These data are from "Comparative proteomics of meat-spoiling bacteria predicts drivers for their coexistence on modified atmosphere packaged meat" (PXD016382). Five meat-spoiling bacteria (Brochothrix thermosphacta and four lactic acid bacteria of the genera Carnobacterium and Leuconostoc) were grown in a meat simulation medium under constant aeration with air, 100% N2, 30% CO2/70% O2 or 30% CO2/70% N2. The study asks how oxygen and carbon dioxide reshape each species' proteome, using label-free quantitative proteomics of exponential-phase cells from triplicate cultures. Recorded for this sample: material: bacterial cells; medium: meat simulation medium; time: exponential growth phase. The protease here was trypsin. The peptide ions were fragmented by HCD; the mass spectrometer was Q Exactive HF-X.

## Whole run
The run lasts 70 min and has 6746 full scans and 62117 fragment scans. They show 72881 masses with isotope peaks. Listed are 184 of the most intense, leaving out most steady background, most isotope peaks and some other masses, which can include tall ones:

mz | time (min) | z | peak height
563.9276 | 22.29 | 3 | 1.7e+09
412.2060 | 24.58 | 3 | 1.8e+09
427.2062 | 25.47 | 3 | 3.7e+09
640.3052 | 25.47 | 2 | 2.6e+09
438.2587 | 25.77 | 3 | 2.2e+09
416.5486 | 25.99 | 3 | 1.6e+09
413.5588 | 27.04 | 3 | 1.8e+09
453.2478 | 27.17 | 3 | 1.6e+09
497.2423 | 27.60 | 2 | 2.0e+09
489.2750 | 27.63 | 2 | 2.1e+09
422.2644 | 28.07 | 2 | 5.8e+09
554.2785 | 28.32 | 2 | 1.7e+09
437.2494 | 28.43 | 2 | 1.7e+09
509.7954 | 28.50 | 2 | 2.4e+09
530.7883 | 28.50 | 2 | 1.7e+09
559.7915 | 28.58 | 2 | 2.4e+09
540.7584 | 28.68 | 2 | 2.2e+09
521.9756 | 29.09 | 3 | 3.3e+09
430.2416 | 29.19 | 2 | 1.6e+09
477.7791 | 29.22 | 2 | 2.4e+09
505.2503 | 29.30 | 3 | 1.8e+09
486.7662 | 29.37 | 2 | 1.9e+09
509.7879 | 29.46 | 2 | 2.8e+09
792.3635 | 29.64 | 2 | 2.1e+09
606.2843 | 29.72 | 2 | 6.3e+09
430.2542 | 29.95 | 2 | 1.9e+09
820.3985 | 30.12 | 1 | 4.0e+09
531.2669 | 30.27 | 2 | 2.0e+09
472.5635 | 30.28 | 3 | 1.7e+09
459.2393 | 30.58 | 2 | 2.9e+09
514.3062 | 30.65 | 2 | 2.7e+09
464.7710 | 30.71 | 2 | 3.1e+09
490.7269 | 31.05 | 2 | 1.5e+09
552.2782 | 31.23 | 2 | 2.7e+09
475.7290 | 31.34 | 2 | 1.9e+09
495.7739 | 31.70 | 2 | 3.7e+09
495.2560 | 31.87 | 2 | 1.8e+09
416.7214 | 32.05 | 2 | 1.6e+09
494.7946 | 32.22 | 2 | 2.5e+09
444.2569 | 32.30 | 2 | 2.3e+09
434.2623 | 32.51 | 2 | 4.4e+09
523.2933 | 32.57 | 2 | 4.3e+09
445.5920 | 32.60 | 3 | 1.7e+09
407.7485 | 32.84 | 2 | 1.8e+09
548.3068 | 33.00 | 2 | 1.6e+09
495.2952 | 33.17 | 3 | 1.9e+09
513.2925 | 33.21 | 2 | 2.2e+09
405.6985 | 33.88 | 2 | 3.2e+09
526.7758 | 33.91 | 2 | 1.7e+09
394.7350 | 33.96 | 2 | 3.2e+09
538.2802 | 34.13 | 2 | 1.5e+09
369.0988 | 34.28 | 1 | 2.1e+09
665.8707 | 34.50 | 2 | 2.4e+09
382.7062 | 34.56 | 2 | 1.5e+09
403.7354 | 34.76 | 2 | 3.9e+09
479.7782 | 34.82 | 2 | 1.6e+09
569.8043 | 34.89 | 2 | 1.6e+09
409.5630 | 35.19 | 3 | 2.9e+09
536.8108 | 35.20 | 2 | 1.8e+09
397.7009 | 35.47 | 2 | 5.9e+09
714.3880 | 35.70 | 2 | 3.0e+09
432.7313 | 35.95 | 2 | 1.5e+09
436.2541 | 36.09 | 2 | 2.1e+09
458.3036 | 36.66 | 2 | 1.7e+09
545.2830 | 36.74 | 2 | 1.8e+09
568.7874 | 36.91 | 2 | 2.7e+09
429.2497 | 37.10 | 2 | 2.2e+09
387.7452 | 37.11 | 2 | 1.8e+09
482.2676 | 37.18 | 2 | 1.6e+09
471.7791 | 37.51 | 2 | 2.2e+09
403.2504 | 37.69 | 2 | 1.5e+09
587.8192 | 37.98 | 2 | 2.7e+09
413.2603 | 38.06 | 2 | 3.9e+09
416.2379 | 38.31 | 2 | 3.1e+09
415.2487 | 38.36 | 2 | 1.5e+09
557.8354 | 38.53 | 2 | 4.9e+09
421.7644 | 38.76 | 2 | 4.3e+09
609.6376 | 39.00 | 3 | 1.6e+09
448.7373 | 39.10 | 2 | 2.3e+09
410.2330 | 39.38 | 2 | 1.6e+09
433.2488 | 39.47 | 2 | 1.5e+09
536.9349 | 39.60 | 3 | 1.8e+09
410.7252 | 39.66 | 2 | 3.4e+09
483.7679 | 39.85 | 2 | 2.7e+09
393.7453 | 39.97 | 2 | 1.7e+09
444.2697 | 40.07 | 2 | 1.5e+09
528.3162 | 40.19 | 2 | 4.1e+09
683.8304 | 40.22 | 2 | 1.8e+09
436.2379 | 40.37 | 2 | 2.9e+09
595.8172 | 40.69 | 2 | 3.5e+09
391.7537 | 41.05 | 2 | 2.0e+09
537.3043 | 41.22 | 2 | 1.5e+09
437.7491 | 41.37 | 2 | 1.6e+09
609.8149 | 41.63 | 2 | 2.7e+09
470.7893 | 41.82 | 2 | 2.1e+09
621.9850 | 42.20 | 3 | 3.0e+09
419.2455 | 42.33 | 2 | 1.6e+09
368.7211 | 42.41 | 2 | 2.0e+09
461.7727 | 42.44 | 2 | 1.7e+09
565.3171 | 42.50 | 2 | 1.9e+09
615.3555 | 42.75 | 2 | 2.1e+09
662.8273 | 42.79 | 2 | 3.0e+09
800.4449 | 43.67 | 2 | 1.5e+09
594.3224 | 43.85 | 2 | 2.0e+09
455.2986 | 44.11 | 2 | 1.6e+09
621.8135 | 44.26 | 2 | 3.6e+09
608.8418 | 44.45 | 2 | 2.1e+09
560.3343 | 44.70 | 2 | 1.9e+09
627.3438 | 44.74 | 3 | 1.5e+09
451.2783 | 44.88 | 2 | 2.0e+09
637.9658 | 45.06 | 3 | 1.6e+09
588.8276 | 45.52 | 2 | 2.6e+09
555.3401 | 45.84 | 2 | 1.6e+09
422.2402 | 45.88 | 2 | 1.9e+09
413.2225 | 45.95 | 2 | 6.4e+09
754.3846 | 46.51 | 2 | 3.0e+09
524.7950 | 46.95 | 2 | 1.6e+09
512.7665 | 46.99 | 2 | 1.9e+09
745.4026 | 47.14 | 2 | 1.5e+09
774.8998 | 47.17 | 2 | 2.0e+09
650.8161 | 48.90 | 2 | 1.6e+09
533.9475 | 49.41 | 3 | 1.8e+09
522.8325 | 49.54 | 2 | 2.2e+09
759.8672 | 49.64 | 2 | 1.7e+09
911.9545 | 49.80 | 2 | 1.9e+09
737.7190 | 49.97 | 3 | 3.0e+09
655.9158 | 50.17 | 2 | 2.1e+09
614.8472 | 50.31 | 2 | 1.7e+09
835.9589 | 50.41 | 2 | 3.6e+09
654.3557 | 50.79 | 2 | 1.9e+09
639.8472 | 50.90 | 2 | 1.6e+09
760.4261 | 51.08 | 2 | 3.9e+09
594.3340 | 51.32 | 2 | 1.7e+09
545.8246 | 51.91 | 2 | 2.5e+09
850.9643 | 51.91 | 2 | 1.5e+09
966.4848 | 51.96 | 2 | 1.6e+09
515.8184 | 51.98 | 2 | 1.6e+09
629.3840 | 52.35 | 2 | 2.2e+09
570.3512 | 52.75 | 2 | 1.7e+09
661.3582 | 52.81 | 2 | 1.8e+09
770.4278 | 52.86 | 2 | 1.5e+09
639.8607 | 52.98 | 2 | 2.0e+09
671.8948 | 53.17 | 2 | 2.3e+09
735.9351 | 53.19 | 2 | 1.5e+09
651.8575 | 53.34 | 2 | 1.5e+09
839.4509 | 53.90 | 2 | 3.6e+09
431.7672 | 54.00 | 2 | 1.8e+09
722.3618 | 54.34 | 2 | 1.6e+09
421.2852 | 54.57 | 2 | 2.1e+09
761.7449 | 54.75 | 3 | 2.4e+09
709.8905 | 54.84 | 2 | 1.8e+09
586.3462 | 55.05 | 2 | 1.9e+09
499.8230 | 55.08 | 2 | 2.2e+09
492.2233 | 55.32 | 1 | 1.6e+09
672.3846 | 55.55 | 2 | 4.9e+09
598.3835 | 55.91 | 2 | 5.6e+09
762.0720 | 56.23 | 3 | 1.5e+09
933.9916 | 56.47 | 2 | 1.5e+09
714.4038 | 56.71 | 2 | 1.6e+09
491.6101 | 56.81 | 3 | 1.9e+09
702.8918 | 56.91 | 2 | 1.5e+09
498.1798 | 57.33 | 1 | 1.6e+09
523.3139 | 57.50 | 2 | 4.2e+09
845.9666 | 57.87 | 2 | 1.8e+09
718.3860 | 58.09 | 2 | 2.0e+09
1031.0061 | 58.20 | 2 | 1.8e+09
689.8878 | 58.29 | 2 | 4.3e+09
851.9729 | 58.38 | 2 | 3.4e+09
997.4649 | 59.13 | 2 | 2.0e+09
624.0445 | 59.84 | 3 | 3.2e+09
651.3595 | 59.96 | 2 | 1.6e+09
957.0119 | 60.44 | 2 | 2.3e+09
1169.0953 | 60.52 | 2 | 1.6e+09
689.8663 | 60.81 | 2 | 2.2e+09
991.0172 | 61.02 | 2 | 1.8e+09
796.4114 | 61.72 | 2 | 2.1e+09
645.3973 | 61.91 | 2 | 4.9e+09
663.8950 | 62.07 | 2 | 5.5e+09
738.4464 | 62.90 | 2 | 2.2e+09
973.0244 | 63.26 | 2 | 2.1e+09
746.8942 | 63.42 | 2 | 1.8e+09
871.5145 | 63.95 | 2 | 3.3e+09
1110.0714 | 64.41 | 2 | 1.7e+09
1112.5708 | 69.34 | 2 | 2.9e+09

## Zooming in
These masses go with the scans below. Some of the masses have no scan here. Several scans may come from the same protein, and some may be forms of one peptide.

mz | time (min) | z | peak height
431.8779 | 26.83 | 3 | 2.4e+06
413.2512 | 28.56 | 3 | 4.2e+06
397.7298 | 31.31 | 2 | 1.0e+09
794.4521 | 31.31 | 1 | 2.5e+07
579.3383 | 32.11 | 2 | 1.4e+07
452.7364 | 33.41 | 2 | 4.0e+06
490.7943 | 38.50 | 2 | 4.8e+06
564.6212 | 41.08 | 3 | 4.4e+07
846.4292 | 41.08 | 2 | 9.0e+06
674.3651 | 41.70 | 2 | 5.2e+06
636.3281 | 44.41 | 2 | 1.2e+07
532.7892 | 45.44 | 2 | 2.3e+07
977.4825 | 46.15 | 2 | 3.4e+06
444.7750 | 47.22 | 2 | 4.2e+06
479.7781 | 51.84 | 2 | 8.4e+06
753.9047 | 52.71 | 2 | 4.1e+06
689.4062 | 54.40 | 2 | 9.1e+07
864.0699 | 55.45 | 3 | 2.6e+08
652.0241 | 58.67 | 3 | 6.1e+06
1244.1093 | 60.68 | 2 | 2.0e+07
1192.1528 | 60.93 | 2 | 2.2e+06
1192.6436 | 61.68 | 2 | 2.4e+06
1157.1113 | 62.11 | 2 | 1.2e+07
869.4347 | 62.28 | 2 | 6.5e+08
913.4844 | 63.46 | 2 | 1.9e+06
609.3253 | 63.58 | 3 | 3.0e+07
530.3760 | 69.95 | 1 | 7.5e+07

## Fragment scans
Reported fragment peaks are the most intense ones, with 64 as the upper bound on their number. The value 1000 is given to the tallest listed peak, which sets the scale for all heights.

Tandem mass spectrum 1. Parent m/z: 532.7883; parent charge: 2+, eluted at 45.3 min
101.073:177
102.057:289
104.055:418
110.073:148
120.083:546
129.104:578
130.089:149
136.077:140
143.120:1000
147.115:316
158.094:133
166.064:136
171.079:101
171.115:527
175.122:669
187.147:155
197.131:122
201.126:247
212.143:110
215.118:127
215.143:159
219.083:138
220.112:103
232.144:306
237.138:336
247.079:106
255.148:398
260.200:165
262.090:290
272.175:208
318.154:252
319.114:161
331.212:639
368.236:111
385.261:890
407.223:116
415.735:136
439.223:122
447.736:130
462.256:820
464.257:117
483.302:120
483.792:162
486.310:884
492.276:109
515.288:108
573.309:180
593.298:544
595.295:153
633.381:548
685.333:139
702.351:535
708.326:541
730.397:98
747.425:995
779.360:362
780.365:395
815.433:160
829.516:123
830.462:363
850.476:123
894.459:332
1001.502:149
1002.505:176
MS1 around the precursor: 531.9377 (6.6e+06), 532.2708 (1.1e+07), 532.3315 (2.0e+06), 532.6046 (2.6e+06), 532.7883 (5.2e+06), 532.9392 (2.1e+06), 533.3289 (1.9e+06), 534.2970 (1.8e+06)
Best hit: GIM[+15.9949]NFTPLR 99%
Interpreted peaks:
175.12 y1
385.26 y3
486.31 y4
633.38 y5
747.43 y6
894.46 y7
447.74 y7²⁺
171.12 b2
318.15 b3
158.09 y1-NH3
368.24 y3-NH3
730.40 y6-NH3
830.46 y7-CH4SO
415.74 y7-CH4SO²⁺
439.22 y7-NH3²⁺
143.12 a2
262.09 int. M[+15.9949]N
104.06 Imm-M
120.08 Imm-F
Probable second peptide in the scan: KTSQQELADMMVGR (3+, m/z 531.94): y2 232.14, y3 331.21, y4 462.26, b5 573.31, y5 593.30, b6 702.35, y6 708.33, y7 779.36, b7 815.43, b9 1001.50

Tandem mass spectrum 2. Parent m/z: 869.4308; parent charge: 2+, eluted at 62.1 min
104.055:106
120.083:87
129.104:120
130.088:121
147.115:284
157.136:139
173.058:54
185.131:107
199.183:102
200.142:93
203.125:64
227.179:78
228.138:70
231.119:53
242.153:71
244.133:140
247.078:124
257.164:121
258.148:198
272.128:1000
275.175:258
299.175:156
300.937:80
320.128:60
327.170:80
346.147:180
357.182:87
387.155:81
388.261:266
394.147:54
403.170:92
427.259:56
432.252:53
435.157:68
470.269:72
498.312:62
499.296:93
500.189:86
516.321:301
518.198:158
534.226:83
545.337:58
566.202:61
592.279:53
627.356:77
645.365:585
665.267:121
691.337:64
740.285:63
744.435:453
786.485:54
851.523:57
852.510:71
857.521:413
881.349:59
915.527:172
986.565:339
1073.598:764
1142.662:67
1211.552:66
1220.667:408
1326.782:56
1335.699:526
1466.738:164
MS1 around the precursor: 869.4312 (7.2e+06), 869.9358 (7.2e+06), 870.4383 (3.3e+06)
Best hit: GDVMDFSELVEQIQK 99%
Interpreted peaks:
147.12 y1
275.18 y2
388.26 y3
516.32 y4
645.37 y5
744.44 y6
857.52 y7
986.57 y8
1073.60 y9
1220.67 y10
1335.70 y11
1466.74 y12
173.06 b2
272.13 b3
403.17 b4
518.20 b5
665.27 b6
881.35 b8
129.10 y1-H2O
130.09 y1-NH3
257.16 y2-H2O
258.15 y2-NH3
498.31 y4-H2O
499.30 y4-NH3
627.36 y5-H2O
500.19 b5-H2O
244.13 a3
203.13 int. VM-CO
231.12 int. VM
242.15 int. QI
247.08 int. MD
346.15 int. DVM
357.18 int. VEQ
394.15 int. MDF
470.27 int. LVEQ
104.06 Imm-M
120.08 Imm-F

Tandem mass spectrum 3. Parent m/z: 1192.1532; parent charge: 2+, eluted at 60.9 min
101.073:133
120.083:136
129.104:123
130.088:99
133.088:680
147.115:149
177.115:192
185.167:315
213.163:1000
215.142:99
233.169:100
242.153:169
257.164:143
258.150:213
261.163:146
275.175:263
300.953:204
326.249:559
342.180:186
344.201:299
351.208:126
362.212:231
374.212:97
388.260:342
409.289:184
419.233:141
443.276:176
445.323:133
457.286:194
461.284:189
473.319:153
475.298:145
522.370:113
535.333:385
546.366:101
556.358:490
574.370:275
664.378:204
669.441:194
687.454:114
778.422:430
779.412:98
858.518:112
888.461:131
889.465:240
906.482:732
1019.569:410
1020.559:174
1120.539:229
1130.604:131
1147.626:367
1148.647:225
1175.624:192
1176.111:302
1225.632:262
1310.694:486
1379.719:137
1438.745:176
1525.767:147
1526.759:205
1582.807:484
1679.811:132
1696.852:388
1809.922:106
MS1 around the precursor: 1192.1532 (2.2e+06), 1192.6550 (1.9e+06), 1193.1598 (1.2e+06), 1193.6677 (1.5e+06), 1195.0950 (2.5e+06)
Best hit: IVIFTLNGSQYQIQNEFLQK 99%
Interpreted peaks:
147.12 y1
275.18 y2
388.26 y3
535.33 y4
664.38 y5
778.42 y6
906.48 y7
1019.57 y8
1147.63 y9
1310.69 y10
1438.75 y11
1582.81 y13
1696.85 y14
213.16 b2
326.25 b3
473.32 b4
574.37 b5
687.45 b6
858.52 b8
129.10 y1-H2O
130.09 y1-NH3
257.16 y2-H2O
258.15 y2-NH3
1130.60 y9-NH3
556.36 b5-H2O
669.44 b6-H2O
185.17 a2
445.32 a4
215.14 int. TL
233.17 int. IF-CO
242.15 int. QI
261.16 int. IF
344.20 int. IFT-H2O
362.21 int. IFT
461.28 int. VIFT
475.30 int. IFTL
101.07 Imm-Q
120.08 Imm-F

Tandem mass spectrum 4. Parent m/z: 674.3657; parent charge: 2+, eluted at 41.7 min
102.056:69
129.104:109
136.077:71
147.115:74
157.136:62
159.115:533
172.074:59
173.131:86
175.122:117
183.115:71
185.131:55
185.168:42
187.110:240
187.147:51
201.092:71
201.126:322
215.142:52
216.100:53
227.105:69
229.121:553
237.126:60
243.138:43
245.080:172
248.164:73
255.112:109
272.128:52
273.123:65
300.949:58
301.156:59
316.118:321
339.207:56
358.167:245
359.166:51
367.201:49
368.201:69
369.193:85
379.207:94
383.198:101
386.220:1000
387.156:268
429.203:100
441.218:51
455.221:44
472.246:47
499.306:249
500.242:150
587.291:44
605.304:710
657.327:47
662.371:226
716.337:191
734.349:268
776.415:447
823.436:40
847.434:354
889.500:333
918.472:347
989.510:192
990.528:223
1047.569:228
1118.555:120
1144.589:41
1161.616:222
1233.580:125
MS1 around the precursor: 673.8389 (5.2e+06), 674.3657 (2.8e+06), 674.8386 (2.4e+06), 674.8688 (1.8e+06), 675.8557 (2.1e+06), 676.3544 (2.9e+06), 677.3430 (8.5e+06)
Best hit: SVNGTLNYIPNR 99%
Interpreted peaks:
175.12 y1
386.22 y3
499.31 y4
662.37 y5
776.42 y6
889.50 y7
1047.57 y9
1161.62 y10
187.11 b2
301.16 b3
369.19 y3-NH3
1144.59 y10-NH3
441.22 b5-H2O
159.12 a2
172.07 int. NG
187.15 int. TL-CO
215.14 int. TL
255.11 int. NGT-H2O
273.12 int. NGT
136.08 Imm-Y
Probable second peptide in the scan: IDEAAIEPEMTK (2+, m/z 673.84): y1 147.12, b2 229.12, y2 248.16, b3 358.17, y3 379.21, b4 429.20, b5 500.24, y5 605.30, y6 734.35, y7 847.43, y8 918.47, y9 989.51, y10 1118.56, y11 1233.58

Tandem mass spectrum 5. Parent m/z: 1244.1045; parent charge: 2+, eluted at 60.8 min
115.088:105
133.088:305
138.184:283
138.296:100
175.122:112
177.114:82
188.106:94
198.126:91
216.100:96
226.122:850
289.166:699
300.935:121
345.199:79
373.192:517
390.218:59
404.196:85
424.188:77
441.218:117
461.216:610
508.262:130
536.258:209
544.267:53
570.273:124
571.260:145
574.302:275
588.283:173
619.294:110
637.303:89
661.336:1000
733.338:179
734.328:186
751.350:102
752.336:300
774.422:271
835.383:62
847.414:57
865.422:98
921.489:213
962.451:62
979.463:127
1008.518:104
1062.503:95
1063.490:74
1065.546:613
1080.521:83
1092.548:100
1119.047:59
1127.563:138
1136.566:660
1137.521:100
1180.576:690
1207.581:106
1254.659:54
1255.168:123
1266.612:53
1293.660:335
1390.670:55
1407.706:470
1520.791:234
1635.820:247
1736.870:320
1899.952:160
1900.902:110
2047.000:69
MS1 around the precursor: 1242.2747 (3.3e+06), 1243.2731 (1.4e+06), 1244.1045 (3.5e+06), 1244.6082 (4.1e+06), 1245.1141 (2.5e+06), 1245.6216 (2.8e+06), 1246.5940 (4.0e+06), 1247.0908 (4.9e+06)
Best hit: NTPQFYTDLNIDGSFISLGDNR 90%
Interpreted peaks:
175.12 y1
289.17 y2
404.20 y3
461.22 y4
574.30 y5
661.34 y6
774.42 y7
921.49 y8
1008.52 y9
1065.55 y10
1180.58 y11
1293.66 y12
1407.71 y13
1520.79 y14
1635.82 y15
1736.87 y16
2047.00 y18
1136.57 y20²⁺
216.10 b2
441.22 b4
588.28 b5
751.35 b6
1080.52 b9
1390.67 y13-NH3
1127.56 y20-H2O²⁺
424.19 b4-NH3
570.27 b5-H2O
571.26 b5-NH3
733.34 b6-H2O
734.33 b6-NH3
1062.50 b9-H2O
1063.49 b9-NH3
188.11 a2
198.13 int. PQ-CO
226.12 int. PQ
373.19 int. PQF
536.26 int. PQFY
637.30 int. PQFYT
752.34 int. PQFYTD

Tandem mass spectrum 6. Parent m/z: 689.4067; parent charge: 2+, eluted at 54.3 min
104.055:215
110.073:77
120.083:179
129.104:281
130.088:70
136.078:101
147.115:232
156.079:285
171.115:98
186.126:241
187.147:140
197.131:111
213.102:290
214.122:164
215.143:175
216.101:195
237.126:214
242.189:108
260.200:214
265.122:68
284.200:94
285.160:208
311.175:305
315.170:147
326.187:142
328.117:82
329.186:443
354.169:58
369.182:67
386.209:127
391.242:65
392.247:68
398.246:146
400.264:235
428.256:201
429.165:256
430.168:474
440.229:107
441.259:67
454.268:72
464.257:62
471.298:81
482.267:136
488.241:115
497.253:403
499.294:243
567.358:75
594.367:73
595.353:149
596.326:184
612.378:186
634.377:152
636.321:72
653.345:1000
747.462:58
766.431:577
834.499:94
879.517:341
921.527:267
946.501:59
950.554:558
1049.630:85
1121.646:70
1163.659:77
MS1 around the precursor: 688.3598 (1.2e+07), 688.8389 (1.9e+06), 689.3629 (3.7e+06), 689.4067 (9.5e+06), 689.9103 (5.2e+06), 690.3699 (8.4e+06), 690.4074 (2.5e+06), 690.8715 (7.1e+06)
Best hit: LTNVALIGVGNLGH 99%
Interpreted peaks:
156.08 y1
213.10 y2
326.19 y3
440.23 y4
497.25 y5
596.33 y6
653.35 y7
766.43 y8
879.52 y9
950.55 y10
1049.63 y11
1163.66 y12
215.14 b2
329.19 b3
428.26 b4
499.29 b5
612.38 b6
636.32 y7-NH3
197.13 b2-H2O
311.18 b3-H2O
482.27 b5-NH3
594.37 b6-H2O
595.35 b6-NH3
187.15 a2
400.26 a4
471.30 a5
171.12 int. VA
186.13 int. NV-CO
214.12 int. NV
216.10 int. TN
284.20 int. VAL
285.16 int. NVA
315.17 int. TNV
386.21 int. TNVA
398.25 int. NVAL
110.07 Imm-H

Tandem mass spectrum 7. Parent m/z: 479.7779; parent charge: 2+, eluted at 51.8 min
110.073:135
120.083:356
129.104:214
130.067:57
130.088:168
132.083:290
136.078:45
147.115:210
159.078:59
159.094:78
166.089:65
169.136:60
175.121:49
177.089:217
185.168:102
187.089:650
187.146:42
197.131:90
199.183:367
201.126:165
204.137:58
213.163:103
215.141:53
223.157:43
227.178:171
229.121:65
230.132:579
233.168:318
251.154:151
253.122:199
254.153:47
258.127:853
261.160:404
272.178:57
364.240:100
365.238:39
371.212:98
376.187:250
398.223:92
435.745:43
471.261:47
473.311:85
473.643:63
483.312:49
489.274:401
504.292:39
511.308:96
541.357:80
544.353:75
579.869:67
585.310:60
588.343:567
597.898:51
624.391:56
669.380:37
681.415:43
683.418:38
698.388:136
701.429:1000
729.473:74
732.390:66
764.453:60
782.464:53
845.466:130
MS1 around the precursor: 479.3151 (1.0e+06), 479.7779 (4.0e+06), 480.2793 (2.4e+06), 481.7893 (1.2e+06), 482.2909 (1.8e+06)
Best hit: WAIEVVNK 80%; alternatively WAIVEVNK 10%
Interpreted peaks under the best match:
147.12 y1
261.16 y2
588.34 y5
701.43 y6
258.13 b2
371.21 b3
129.10 y1-H2O
130.09 y1-NH3
683.42 y6-H2O
230.13 a2
471.26 prec-NH3²⁺
159.09 Imm-W

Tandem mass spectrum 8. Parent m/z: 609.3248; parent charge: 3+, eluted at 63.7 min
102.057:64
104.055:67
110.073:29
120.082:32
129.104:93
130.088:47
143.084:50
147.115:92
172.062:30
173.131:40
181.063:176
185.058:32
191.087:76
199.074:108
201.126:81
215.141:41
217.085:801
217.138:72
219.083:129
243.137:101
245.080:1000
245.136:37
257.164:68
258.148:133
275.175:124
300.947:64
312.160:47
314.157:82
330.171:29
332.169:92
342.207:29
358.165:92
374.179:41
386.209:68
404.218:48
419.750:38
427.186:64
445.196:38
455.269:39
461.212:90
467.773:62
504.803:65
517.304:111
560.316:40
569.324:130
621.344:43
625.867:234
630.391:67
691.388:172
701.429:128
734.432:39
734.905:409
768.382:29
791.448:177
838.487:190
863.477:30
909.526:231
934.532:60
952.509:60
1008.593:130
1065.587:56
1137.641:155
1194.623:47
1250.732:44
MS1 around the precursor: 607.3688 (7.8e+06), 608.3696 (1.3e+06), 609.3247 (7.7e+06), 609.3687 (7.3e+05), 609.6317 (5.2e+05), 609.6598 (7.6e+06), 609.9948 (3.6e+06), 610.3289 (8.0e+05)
Best hit: DELSMIEVAHAILEQK 99%
Interpreted peaks:
147.12 y1
275.18 y2
404.22 y3
517.30 y4
630.39 y5
701.43 y6
838.49 y7
419.75 y7²⁺
909.53 y8
455.27 y8²⁺
1008.59 y9
504.80 y9²⁺
1137.64 y10
569.32 y10²⁺
1250.73 y11
625.87 y11²⁺
691.39 y12²⁺
734.91 y13²⁺
791.45 y14²⁺
245.08 b2
358.17 b3
445.20 b4
129.10 y1-H2O
130.09 y1-NH3
257.16 y2-H2O
258.15 y2-NH3
386.21 y3-H2O
560.32 y10-H2O²⁺
427.19 b4-H2O
217.09 a2
330.17 a3
173.13 int. LS-CO
191.09 int. SM-CO
201.13 int. LS
215.14 int. EL-CO
217.14 int. MI-CO
219.08 int. SM
243.14 int. EL
245.14 int. MI
314.16 int. LSM-H2O
332.17 int. LSM
342.21 int. IEV
374.18 int. MIE
461.21 int. ELSM
102.06 Imm-E
104.06 Imm-M
110.07 Imm-H

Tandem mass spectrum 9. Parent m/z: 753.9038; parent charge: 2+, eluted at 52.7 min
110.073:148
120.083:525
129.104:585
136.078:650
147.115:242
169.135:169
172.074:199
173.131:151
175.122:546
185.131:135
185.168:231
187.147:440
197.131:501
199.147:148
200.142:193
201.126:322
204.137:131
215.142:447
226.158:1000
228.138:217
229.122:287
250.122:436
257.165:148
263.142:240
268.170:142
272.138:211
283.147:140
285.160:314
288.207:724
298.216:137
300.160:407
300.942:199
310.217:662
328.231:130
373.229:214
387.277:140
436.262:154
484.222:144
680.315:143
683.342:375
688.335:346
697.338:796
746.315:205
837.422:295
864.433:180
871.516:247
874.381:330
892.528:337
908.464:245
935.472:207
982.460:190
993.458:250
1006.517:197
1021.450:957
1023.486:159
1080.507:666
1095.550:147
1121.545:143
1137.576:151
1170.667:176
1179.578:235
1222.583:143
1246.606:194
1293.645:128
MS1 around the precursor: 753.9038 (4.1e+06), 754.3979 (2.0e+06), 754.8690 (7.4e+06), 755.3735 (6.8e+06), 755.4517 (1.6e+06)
Best hit: LTLVGDAGGGFDSLGK 99%
Interpreted peaks:
147.12 y1
204.14 y2
837.42 y9
908.46 y10
1023.49 y11
1080.51 y12
1179.58 y13
215.14 b2
328.23 b3
129.10 y1-H2O
197.13 b2-H2O
310.22 b3-H2O
187.15 a2
172.07 int. GGG
120.08 Imm-F
Probable second peptide in the scan: RDPDFDQFPKFP (2+, m/z 754.87): y2 263.14, b2 272.14, b4 484.22, b7 874.38, b8 1021.45, b10 1246.61

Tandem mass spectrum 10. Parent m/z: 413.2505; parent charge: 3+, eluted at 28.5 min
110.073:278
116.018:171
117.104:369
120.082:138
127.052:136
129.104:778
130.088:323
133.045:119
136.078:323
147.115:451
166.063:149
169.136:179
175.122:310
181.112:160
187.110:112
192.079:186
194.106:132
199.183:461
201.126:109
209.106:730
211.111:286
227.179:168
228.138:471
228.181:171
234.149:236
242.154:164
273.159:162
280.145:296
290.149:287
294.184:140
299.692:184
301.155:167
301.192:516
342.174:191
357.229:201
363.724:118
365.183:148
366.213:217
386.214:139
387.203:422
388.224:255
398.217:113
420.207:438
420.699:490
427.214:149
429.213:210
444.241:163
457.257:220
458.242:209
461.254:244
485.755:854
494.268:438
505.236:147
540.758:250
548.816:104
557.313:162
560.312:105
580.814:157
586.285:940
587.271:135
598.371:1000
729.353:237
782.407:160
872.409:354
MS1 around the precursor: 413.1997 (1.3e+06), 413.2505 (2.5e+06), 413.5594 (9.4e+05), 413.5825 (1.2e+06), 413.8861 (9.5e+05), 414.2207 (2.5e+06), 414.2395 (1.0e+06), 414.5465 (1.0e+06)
Best hit: not identified

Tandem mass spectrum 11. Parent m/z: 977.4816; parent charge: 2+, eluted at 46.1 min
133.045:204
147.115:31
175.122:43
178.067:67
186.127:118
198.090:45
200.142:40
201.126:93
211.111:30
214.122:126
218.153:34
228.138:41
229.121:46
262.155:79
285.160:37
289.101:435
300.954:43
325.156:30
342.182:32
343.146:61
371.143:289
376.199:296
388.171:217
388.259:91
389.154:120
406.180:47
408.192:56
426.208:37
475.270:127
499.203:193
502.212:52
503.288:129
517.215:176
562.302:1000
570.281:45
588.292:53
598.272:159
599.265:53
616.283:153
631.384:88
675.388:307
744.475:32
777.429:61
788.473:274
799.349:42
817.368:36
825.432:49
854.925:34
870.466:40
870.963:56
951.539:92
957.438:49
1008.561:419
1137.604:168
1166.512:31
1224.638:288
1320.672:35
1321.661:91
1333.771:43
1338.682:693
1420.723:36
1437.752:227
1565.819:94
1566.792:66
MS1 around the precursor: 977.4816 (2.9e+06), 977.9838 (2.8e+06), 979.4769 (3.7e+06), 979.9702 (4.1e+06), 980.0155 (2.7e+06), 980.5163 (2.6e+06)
Best hit: EVC[+57.0215]QVNSEGYLISVNSR 99%
Interpreted peaks:
175.12 y1
262.16 y2
376.20 y3
475.27 y4
562.30 y5
675.39 y6
788.47 y7
951.54 y8
1008.56 y9
1137.60 y10
1224.64 y11
1338.68 y12
1437.75 y13
1565.82 y14
229.12 b2
389.15 b3
517.22 b4
616.28 b5
817.37 b7
1320.67 y12-H2O
1321.66 y12-NH3
1420.72 y13-NH3
211.11 b2-H2O
371.14 b3-H2O
499.20 b4-H2O
598.27 b5-H2O
799.35 b7-H2O
201.13 a2
588.29 a5
186.13 int. VN-CO
200.14 int. QV-CO
214.12 int. VN
228.14 int. QV
289.10 int. C[+57.0215]Q
342.18 int. QVN
388.17 int. VC[+57.0215]Q
502.21 int. C[+57.0215]QVN
133.05 Imm-C(cam)

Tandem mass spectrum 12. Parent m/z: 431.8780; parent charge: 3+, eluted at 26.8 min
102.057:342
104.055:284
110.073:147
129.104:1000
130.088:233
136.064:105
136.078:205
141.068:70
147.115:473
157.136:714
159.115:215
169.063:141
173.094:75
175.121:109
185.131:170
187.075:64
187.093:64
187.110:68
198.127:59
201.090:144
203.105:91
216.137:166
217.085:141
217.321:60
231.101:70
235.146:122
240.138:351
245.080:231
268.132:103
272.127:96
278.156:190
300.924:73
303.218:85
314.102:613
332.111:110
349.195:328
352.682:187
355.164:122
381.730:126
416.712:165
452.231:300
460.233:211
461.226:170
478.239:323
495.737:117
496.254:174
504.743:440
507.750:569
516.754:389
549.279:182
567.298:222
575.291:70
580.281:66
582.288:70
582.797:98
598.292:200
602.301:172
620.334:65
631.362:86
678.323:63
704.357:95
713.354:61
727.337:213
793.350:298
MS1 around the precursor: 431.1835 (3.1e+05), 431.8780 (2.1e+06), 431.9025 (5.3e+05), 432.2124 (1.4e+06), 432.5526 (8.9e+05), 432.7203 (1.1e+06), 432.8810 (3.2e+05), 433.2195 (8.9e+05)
Best hit: unknown

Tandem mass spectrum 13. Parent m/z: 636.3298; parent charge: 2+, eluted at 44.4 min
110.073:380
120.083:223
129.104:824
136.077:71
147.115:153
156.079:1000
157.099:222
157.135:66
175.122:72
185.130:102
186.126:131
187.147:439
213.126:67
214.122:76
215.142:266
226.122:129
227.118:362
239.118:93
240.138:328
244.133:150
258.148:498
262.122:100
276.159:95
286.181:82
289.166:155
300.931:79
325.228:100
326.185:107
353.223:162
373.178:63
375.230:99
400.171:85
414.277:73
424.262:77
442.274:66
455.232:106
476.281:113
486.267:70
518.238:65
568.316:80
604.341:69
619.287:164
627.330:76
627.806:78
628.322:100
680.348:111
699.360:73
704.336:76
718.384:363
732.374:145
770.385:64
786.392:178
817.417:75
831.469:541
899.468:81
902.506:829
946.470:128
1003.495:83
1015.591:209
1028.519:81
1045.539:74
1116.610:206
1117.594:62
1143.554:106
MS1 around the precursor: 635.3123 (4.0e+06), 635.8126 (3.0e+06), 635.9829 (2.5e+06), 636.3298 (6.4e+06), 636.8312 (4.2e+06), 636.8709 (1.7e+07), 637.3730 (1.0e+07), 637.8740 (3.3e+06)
Best hit: KDELSMIEVAH 99%
Interpreted peaks:
156.08 y1
227.12 y2
326.19 y3
455.23 y4
568.32 y5
699.36 y6
786.39 y7
899.47 y8
1028.52 y9
1143.55 y10
244.13 b2
373.18 b3
486.27 b4
704.34 b6
817.42 b7
946.47 b8
1045.54 b9
226.12 b2-H2O
627.33 prec-H2O²⁺
627.81 prec-NH3²⁺
110.07 Imm-H

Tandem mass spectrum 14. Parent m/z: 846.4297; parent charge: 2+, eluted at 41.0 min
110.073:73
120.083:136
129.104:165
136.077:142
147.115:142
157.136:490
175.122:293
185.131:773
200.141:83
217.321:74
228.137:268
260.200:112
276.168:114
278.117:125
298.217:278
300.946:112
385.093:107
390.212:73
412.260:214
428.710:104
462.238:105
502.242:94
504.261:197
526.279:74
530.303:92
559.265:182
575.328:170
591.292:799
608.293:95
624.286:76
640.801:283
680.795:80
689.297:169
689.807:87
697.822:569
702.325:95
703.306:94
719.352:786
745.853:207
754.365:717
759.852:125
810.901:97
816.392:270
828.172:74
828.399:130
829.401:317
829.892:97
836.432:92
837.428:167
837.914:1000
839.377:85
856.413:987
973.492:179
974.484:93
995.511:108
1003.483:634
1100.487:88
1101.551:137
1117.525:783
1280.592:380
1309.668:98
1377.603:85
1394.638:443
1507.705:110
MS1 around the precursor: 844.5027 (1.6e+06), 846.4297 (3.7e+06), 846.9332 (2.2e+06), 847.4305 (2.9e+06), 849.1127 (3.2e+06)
Best hit: ALLNYNFHQSNNTR 99%
Interpreted peaks:
175.12 y1
276.17 y2
390.21 y3
504.26 y4
591.29 y5
719.35 y6
856.41 y7
428.71 y7²⁺
1003.48 y8
502.24 y8²⁺
1117.53 y9
559.27 y9²⁺
1280.59 y10
640.80 y10²⁺
1394.64 y11
697.82 y11²⁺
1507.71 y12
754.37 y12²⁺
810.90 y13²⁺
185.13 b2
298.22 b3
412.26 b4
575.33 b5
836.43 b7
973.49 b8
1101.55 b9
702.33 y6-NH3
839.38 y7-NH3
1100.49 y9-NH3
1377.60 y11-NH3
745.85 y12-NH3²⁺
157.14 a2
837.43 prec-H2O²⁺
837.91 prec-NH3²⁺
200.14 int. LN-CO
228.14 int. LN
278.12 int. NY
110.07 Imm-H
120.08 Imm-F
136.08 Imm-Y

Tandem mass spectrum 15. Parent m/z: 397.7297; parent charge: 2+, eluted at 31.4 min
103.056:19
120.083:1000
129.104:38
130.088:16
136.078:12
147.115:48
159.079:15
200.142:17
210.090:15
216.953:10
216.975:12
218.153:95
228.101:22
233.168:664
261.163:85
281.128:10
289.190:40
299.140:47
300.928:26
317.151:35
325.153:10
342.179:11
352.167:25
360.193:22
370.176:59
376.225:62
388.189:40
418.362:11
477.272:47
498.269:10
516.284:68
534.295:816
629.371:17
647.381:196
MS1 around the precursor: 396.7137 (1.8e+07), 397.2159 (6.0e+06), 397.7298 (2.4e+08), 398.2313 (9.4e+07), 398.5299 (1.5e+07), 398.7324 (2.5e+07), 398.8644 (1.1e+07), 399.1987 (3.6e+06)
Best hit: FLGTSAAK 99%
Interpreted peaks:
147.12 y1
218.15 y2
289.19 y3
376.23 y4
477.27 y5
534.30 y6
647.38 y7
261.16 b2
129.10 y1-H2O
130.09 y1-NH3
200.14 y2-H2O
516.28 y6-H2O
629.37 y7-H2O
233.17 a2
159.08 int. GT
317.15 int. GTSA
120.08 Imm-F

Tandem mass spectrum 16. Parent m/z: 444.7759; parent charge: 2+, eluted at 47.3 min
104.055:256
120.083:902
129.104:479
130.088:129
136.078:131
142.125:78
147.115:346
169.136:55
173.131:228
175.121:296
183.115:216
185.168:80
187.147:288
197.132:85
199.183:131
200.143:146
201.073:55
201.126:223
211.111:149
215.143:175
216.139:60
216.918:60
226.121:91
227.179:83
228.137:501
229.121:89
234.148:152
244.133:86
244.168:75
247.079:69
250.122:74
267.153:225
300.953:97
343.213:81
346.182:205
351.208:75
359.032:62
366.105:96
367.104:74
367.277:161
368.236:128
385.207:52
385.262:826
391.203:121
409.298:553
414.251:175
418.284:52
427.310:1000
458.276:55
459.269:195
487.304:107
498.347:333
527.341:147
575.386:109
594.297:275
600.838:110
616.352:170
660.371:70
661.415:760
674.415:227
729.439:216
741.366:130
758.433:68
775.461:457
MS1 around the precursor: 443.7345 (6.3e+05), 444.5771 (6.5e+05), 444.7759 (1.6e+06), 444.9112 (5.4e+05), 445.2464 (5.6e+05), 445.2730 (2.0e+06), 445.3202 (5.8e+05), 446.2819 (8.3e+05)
Best hit: LNYLPLR 90%
Interpreted peaks:
175.12 y1
385.26 y3
498.35 y4
661.42 y5
775.46 y6
228.14 b2
391.20 b3
368.24 y3-NH3
758.43 y6-NH3
211.11 b2-NH3
200.14 a2
136.08 Imm-Y

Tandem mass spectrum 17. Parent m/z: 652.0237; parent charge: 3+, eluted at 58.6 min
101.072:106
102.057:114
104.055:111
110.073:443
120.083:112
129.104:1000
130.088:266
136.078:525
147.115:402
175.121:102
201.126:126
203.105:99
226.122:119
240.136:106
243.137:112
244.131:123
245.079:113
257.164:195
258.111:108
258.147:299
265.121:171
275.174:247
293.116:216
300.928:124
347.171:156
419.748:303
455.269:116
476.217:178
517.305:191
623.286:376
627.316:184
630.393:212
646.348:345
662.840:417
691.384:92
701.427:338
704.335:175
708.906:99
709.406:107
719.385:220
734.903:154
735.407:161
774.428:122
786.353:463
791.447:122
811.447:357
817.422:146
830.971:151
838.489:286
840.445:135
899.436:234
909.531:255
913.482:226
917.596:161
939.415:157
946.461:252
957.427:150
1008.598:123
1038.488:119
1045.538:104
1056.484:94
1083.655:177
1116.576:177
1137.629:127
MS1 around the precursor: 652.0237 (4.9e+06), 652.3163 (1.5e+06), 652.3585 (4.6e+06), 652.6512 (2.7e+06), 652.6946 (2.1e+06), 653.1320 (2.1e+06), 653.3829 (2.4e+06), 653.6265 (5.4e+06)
Against scan 8, this peptide measures about 128.10 Da heavier. Recurring here: scan 8's y7²⁺, y8, y8²⁺, y9, y10, y12²⁺, y13²⁺ and y14²⁺.
Best hit: KDELSMIEVAHAILEQK 99%
Interpreted peaks:
147.12 y1
275.17 y2
517.31 y4
630.39 y5
701.43 y6
838.49 y7
419.75 y7²⁺
909.53 y8
455.27 y8²⁺
1008.60 y9
1137.63 y10
691.38 y12²⁺
734.90 y13²⁺
791.45 y14²⁺
913.48 y16²⁺
244.13 b2
704.34 b6
817.42 b7
946.46 b8
1045.54 b9
1116.58 b10
627.32 b11²⁺
662.84 b12²⁺
719.39 b13²⁺
840.45 b15²⁺
129.10 y1-H2O
130.09 y1-NH3
257.16 y2-H2O
258.15 y2-NH3
226.12 b2-H2O
646.35 prec-NH3³⁺
201.13 int. LS
243.14 int. EL
245.08 int. DE
258.11 int. EQ
101.07 Imm-Q
102.06 Imm-E
104.06 Imm-M
110.07 Imm-H
735.41 y13²⁺ 13C

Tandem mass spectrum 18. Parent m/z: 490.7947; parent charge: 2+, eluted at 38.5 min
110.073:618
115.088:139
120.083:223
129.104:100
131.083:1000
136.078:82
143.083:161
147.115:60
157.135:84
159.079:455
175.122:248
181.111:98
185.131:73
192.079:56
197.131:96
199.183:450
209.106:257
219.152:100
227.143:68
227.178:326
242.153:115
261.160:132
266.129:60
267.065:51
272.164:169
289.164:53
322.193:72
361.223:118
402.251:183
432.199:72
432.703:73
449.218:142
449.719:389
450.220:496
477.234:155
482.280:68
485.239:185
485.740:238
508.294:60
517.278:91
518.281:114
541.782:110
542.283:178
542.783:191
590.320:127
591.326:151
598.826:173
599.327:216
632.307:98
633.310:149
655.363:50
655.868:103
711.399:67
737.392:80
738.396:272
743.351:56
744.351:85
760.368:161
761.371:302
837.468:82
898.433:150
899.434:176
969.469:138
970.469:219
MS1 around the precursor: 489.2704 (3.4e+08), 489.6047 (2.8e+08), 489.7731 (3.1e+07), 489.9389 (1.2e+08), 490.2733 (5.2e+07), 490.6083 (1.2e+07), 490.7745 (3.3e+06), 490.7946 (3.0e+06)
Best hit: RLPIYYR 30%; alternatively RLPLYYR 30%
Interpreted peaks under the best match:
175.12 y1
482.28 prec-NH3²⁺
136.08 Imm-Y

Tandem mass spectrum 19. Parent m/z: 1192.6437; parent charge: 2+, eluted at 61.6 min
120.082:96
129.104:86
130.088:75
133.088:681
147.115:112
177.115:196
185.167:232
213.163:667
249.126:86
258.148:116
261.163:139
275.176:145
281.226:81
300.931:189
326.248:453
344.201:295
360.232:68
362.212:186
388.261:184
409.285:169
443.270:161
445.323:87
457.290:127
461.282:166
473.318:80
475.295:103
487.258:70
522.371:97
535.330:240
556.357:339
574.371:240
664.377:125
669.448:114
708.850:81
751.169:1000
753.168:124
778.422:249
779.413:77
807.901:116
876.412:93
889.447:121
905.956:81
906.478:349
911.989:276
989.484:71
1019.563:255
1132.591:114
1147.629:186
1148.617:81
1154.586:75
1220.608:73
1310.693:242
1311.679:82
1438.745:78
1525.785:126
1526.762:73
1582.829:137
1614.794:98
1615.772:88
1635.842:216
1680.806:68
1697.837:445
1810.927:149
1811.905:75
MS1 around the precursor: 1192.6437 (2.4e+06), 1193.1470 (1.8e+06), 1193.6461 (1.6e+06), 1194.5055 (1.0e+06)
Against scan 3, the neutral mass is about 0.98 Da heavier. The peaks in common include scan 3's y4, y5, y6, y7, y8, y9, y10 and y11. Moved by the same mass: scan 3's y14 to 1697.84.
Best hit: IVIFTLN[+0.9840]GSQYQIQNEFLQK 98%
Interpreted peaks:
147.12 y1
275.18 y2
388.26 y3
535.33 y4
664.38 y5
778.42 y6
906.48 y7
1019.56 y8
1147.63 y9
1310.69 y10
1438.75 y11
1525.79 y12
1697.84 y14
1810.93 y15
905.96 y15²⁺
213.16 b2
326.25 b3
473.32 b4
574.37 b5
129.10 y1-H2O
130.09 y1-NH3
258.15 y2-NH3
889.45 y7-NH3
1680.81 y14-NH3
556.36 b5-H2O
669.45 b6-H2O
185.17 a2
445.32 a4
249.13 int. FT
261.16 int. IF
344.20 int. IFT-H2O
360.23 int. VIF
362.21 int. IFT
461.28 int. VIFT
475.30 int. IFTL
120.08 Imm-F

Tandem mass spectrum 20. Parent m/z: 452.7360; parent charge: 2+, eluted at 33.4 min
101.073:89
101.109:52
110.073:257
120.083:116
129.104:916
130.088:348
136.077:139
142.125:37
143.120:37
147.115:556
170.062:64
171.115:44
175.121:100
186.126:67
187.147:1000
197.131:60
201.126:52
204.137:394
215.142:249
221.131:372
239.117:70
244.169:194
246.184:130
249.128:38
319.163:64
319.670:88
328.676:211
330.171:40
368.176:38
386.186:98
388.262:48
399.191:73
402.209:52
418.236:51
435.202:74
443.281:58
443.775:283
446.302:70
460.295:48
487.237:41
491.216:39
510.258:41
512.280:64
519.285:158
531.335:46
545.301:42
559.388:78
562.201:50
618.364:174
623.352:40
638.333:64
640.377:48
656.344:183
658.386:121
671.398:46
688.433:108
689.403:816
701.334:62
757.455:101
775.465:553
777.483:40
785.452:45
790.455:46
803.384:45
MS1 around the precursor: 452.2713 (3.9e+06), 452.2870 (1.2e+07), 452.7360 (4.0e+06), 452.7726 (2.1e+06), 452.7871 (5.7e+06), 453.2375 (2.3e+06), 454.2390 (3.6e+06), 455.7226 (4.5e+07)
Best hit: TFHTVDGK 99%
Interpreted peaks:
147.12 y1
204.14 y2
319.16 y3
418.24 y4
519.29 y5
656.34 y6
328.68 y6²⁺
402.21 y7²⁺
249.13 b2
386.19 b3
487.24 b4
701.33 b6
129.10 y1-H2O
130.09 y1-NH3
186.13 y2-H2O
638.33 y6-H2O
319.67 y6-H2O²⁺
368.18 b3-H2O
221.13 a2
101.11 Imm-K
110.07 Imm-H
120.08 Imm-F

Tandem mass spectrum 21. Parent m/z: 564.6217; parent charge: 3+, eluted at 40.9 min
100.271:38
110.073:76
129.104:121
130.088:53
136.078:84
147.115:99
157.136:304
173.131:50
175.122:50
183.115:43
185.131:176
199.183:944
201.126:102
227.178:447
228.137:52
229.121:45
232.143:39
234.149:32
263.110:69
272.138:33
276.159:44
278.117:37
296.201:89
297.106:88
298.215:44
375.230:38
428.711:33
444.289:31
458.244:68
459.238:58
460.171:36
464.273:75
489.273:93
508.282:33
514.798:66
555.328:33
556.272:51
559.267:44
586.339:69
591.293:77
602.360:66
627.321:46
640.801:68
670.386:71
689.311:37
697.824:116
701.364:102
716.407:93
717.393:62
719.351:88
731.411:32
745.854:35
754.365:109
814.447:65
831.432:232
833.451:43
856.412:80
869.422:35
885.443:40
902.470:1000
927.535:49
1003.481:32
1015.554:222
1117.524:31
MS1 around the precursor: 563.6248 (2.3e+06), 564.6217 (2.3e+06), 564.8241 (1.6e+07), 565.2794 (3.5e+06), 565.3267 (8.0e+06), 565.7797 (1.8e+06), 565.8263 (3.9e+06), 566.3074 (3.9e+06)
The same neutral mass as scan 14, in a different charge state and at about the same time. Shared peaks include that scan's y7, y7²⁺, y8, y9, y9²⁺, y10²⁺, y11²⁺ and y12²⁺.
Best hit: ALLNYNFHQSNNTR 99%
Interpreted peaks:
175.12 y1
591.29 y5
719.35 y6
856.41 y7
428.71 y7²⁺
1003.48 y8
1117.52 y9
559.27 y9²⁺
640.80 y10²⁺
697.82 y11²⁺
754.37 y12²⁺
185.13 b2
298.22 b3
689.31 y11-NH3²⁺
745.85 y12-NH3²⁺
157.14 a2
110.07 Imm-H
136.08 Imm-Y

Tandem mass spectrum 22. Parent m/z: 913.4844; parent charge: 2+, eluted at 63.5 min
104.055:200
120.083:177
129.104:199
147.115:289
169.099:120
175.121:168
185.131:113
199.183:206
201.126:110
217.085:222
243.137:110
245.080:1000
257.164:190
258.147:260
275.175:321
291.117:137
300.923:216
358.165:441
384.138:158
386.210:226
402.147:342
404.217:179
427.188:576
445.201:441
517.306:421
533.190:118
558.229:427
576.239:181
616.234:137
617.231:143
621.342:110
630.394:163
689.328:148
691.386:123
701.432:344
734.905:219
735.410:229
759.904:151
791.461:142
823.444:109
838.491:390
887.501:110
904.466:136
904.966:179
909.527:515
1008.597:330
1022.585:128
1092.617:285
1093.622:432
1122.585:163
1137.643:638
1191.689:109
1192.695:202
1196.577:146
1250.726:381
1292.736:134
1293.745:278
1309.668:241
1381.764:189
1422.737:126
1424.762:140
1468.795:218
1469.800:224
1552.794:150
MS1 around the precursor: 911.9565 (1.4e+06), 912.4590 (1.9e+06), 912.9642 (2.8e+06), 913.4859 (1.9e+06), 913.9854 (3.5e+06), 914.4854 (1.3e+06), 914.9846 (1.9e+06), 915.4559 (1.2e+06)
Same neutral mass as scan 8, in a different charge state and at about the same time. Shared peaks include that scan's y6, y7, y8, y9, y10, y11, y12²⁺ and y13²⁺.
Best hit: DELSMIEVAHAILEQK 99%
Interpreted peaks:
147.12 y1
275.18 y2
404.22 y3
517.31 y4
630.39 y5
701.43 y6
838.49 y7
909.53 y8
1008.60 y9
1137.64 y10
1250.73 y11
1381.76 y12
691.39 y12²⁺
1468.80 y13
734.91 y13²⁺
245.08 b2
358.17 b3
445.20 b4
576.24 b5
689.33 b6
1196.58 b11
1309.67 b12
1422.74 b13
129.10 y1-H2O
257.16 y2-H2O
258.15 y2-NH3
386.21 y3-H2O
427.19 b4-H2O
558.23 b5-H2O
217.09 a2
904.47 prec-H2O²⁺
904.97 prec-NH3²⁺
185.13 int. AI
201.13 int. LS
243.14 int. EL
104.06 Imm-M
735.41 y13²⁺ 13C
1469.80 y13 13C

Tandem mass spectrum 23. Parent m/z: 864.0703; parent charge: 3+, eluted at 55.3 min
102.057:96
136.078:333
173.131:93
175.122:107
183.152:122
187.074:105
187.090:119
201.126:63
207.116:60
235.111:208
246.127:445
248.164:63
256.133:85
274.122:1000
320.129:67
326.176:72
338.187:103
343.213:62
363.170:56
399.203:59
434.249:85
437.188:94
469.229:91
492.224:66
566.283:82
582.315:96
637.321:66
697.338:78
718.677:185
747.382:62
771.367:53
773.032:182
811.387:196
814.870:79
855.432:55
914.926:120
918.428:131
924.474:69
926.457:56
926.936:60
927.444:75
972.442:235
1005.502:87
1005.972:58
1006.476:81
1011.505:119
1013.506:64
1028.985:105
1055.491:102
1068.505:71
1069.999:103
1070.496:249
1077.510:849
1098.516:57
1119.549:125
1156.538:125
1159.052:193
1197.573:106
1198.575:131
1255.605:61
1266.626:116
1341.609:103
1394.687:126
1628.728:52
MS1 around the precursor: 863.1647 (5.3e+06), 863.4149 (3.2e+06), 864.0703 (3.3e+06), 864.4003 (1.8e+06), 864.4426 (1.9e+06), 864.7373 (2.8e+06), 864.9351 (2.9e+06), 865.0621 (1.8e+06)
Best hit: SWYPIDSIDEEVTHSTEEEAPR 98%
Interpreted peaks:
175.12 y1
343.21 y3
918.43 y8
1055.49 y9
1156.54 y10
1255.61 y11
1628.73 y14
814.87 y14²⁺
914.93 y16²⁺
972.44 y17²⁺
1028.99 y18²⁺
1077.51 y19²⁺
718.68 y19³⁺
1159.05 y20²⁺
773.03 y20³⁺
274.12 b2
437.19 b3
1068.51 y19-H2O²⁺
246.13 a2
173.13 int. SI-CO
201.13 int. SI
326.18 int. PID
338.19 int. VTH
102.06 Imm-E
136.08 Imm-Y

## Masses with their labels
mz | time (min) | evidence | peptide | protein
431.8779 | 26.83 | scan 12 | no label | -
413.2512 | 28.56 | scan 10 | no label | -
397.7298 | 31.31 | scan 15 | FLGTSAAK | rpoE
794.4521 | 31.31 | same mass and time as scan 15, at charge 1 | FLGTSAAK | rpoE
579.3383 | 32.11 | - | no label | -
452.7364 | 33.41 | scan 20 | TFHTVDGK | Uncharacterized protein (A0A7Z8CWV6)
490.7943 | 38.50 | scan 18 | RLPIYYR (only a guess) | rex, if the peptide is right
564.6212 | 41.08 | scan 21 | ALLNYNFHQSNNTR | rex
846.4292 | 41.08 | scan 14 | ALLNYNFHQSNNTR | rex
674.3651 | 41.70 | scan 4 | SVNGTLNYIPNR | Mechanosensitive ion channel family protein (A0A2R8A1Q8)
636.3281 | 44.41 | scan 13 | KDELSMIEVAH | rpoE
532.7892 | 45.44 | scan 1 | GIM[+15.9949]NFTPLR | rex
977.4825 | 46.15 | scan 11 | EVC[+57.0215]QVNSEGYLISVNSR | Uncharacterized protein (A0A7Z8CWV6)
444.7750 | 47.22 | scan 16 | LNYLPLR | ABC transporter substrate-binding protein (A0A7Z8G5T9)
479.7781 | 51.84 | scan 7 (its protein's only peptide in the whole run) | WAIEVVNK (uncertain) | Uncharacterized protein (A0AAW9K8X2), if the peptide is right (rests on one peptide)
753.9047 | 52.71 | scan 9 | LTLVGDAGGGFDSLGK | ABC transporter substrate-binding protein (A0A7Z8G5T9)
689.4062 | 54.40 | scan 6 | LTNVALIGVGNLGH | rex
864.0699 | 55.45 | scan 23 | SWYPIDSIDEEVTHSTEEEAPR | rpoE
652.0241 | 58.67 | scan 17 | KDELSMIEVAHAILEQK | rpoE
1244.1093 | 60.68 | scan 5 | NTPQFYTDLNIDGSFISLGDNR | rpoE
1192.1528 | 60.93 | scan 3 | IVIFTLNGSQYQIQNEFLQK | Mechanosensitive ion channel family protein (A0A2R8A1Q8)
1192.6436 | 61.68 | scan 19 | IVIFTLN[+0.9840]GSQYQIQNEFLQK | Mechanosensitive ion channel family protein (A0A2R8A1Q8)
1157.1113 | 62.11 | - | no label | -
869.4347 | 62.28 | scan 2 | GDVMDFSELVEQIQK | rpoE
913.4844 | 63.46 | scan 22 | DELSMIEVAHAILEQK | rpoE
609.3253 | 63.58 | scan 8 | DELSMIEVAHAILEQK | rpoE
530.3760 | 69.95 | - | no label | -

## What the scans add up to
- Scans 1, 6, 14 and 21: 3 peptides of Redox-sensing transcriptional repressor Rex (rex, A0A2R7ZX30). These scans cover residues 83-110 and 172-180 of its 219 residues. Scan 18 may belong here too.
- Scans 2, 5, 8, 13, 15, 17, 22 and 23: 7 peptides of Probable DNA-directed RNA polymerase subunit delta (rpoE, A0AAW8RCF8). These scans cover residues 11-50, 54-75 and 80-101 of its 199 residues.
- Scans 3, 4 and 19: 2 peptides of Mechanosensitive ion channel family protein (CKN69_12850, A0A2R8A1Q8). These scans cover residues 178-189 and 258-277 of its 298 residues.
- Scans 9 and 16: 2 peptides of ABC transporter substrate-binding protein (CKN69_05210, A0A7Z8G5T9). These scans cover residues 168-183 and 206-212 of its 334 residues.
- Scans 11 and 20: 2 peptides of Uncharacterized protein (CKN69_13100, A0A7Z8CWV6). These scans cover residues 6-13 and 31-47 of its 89 residues.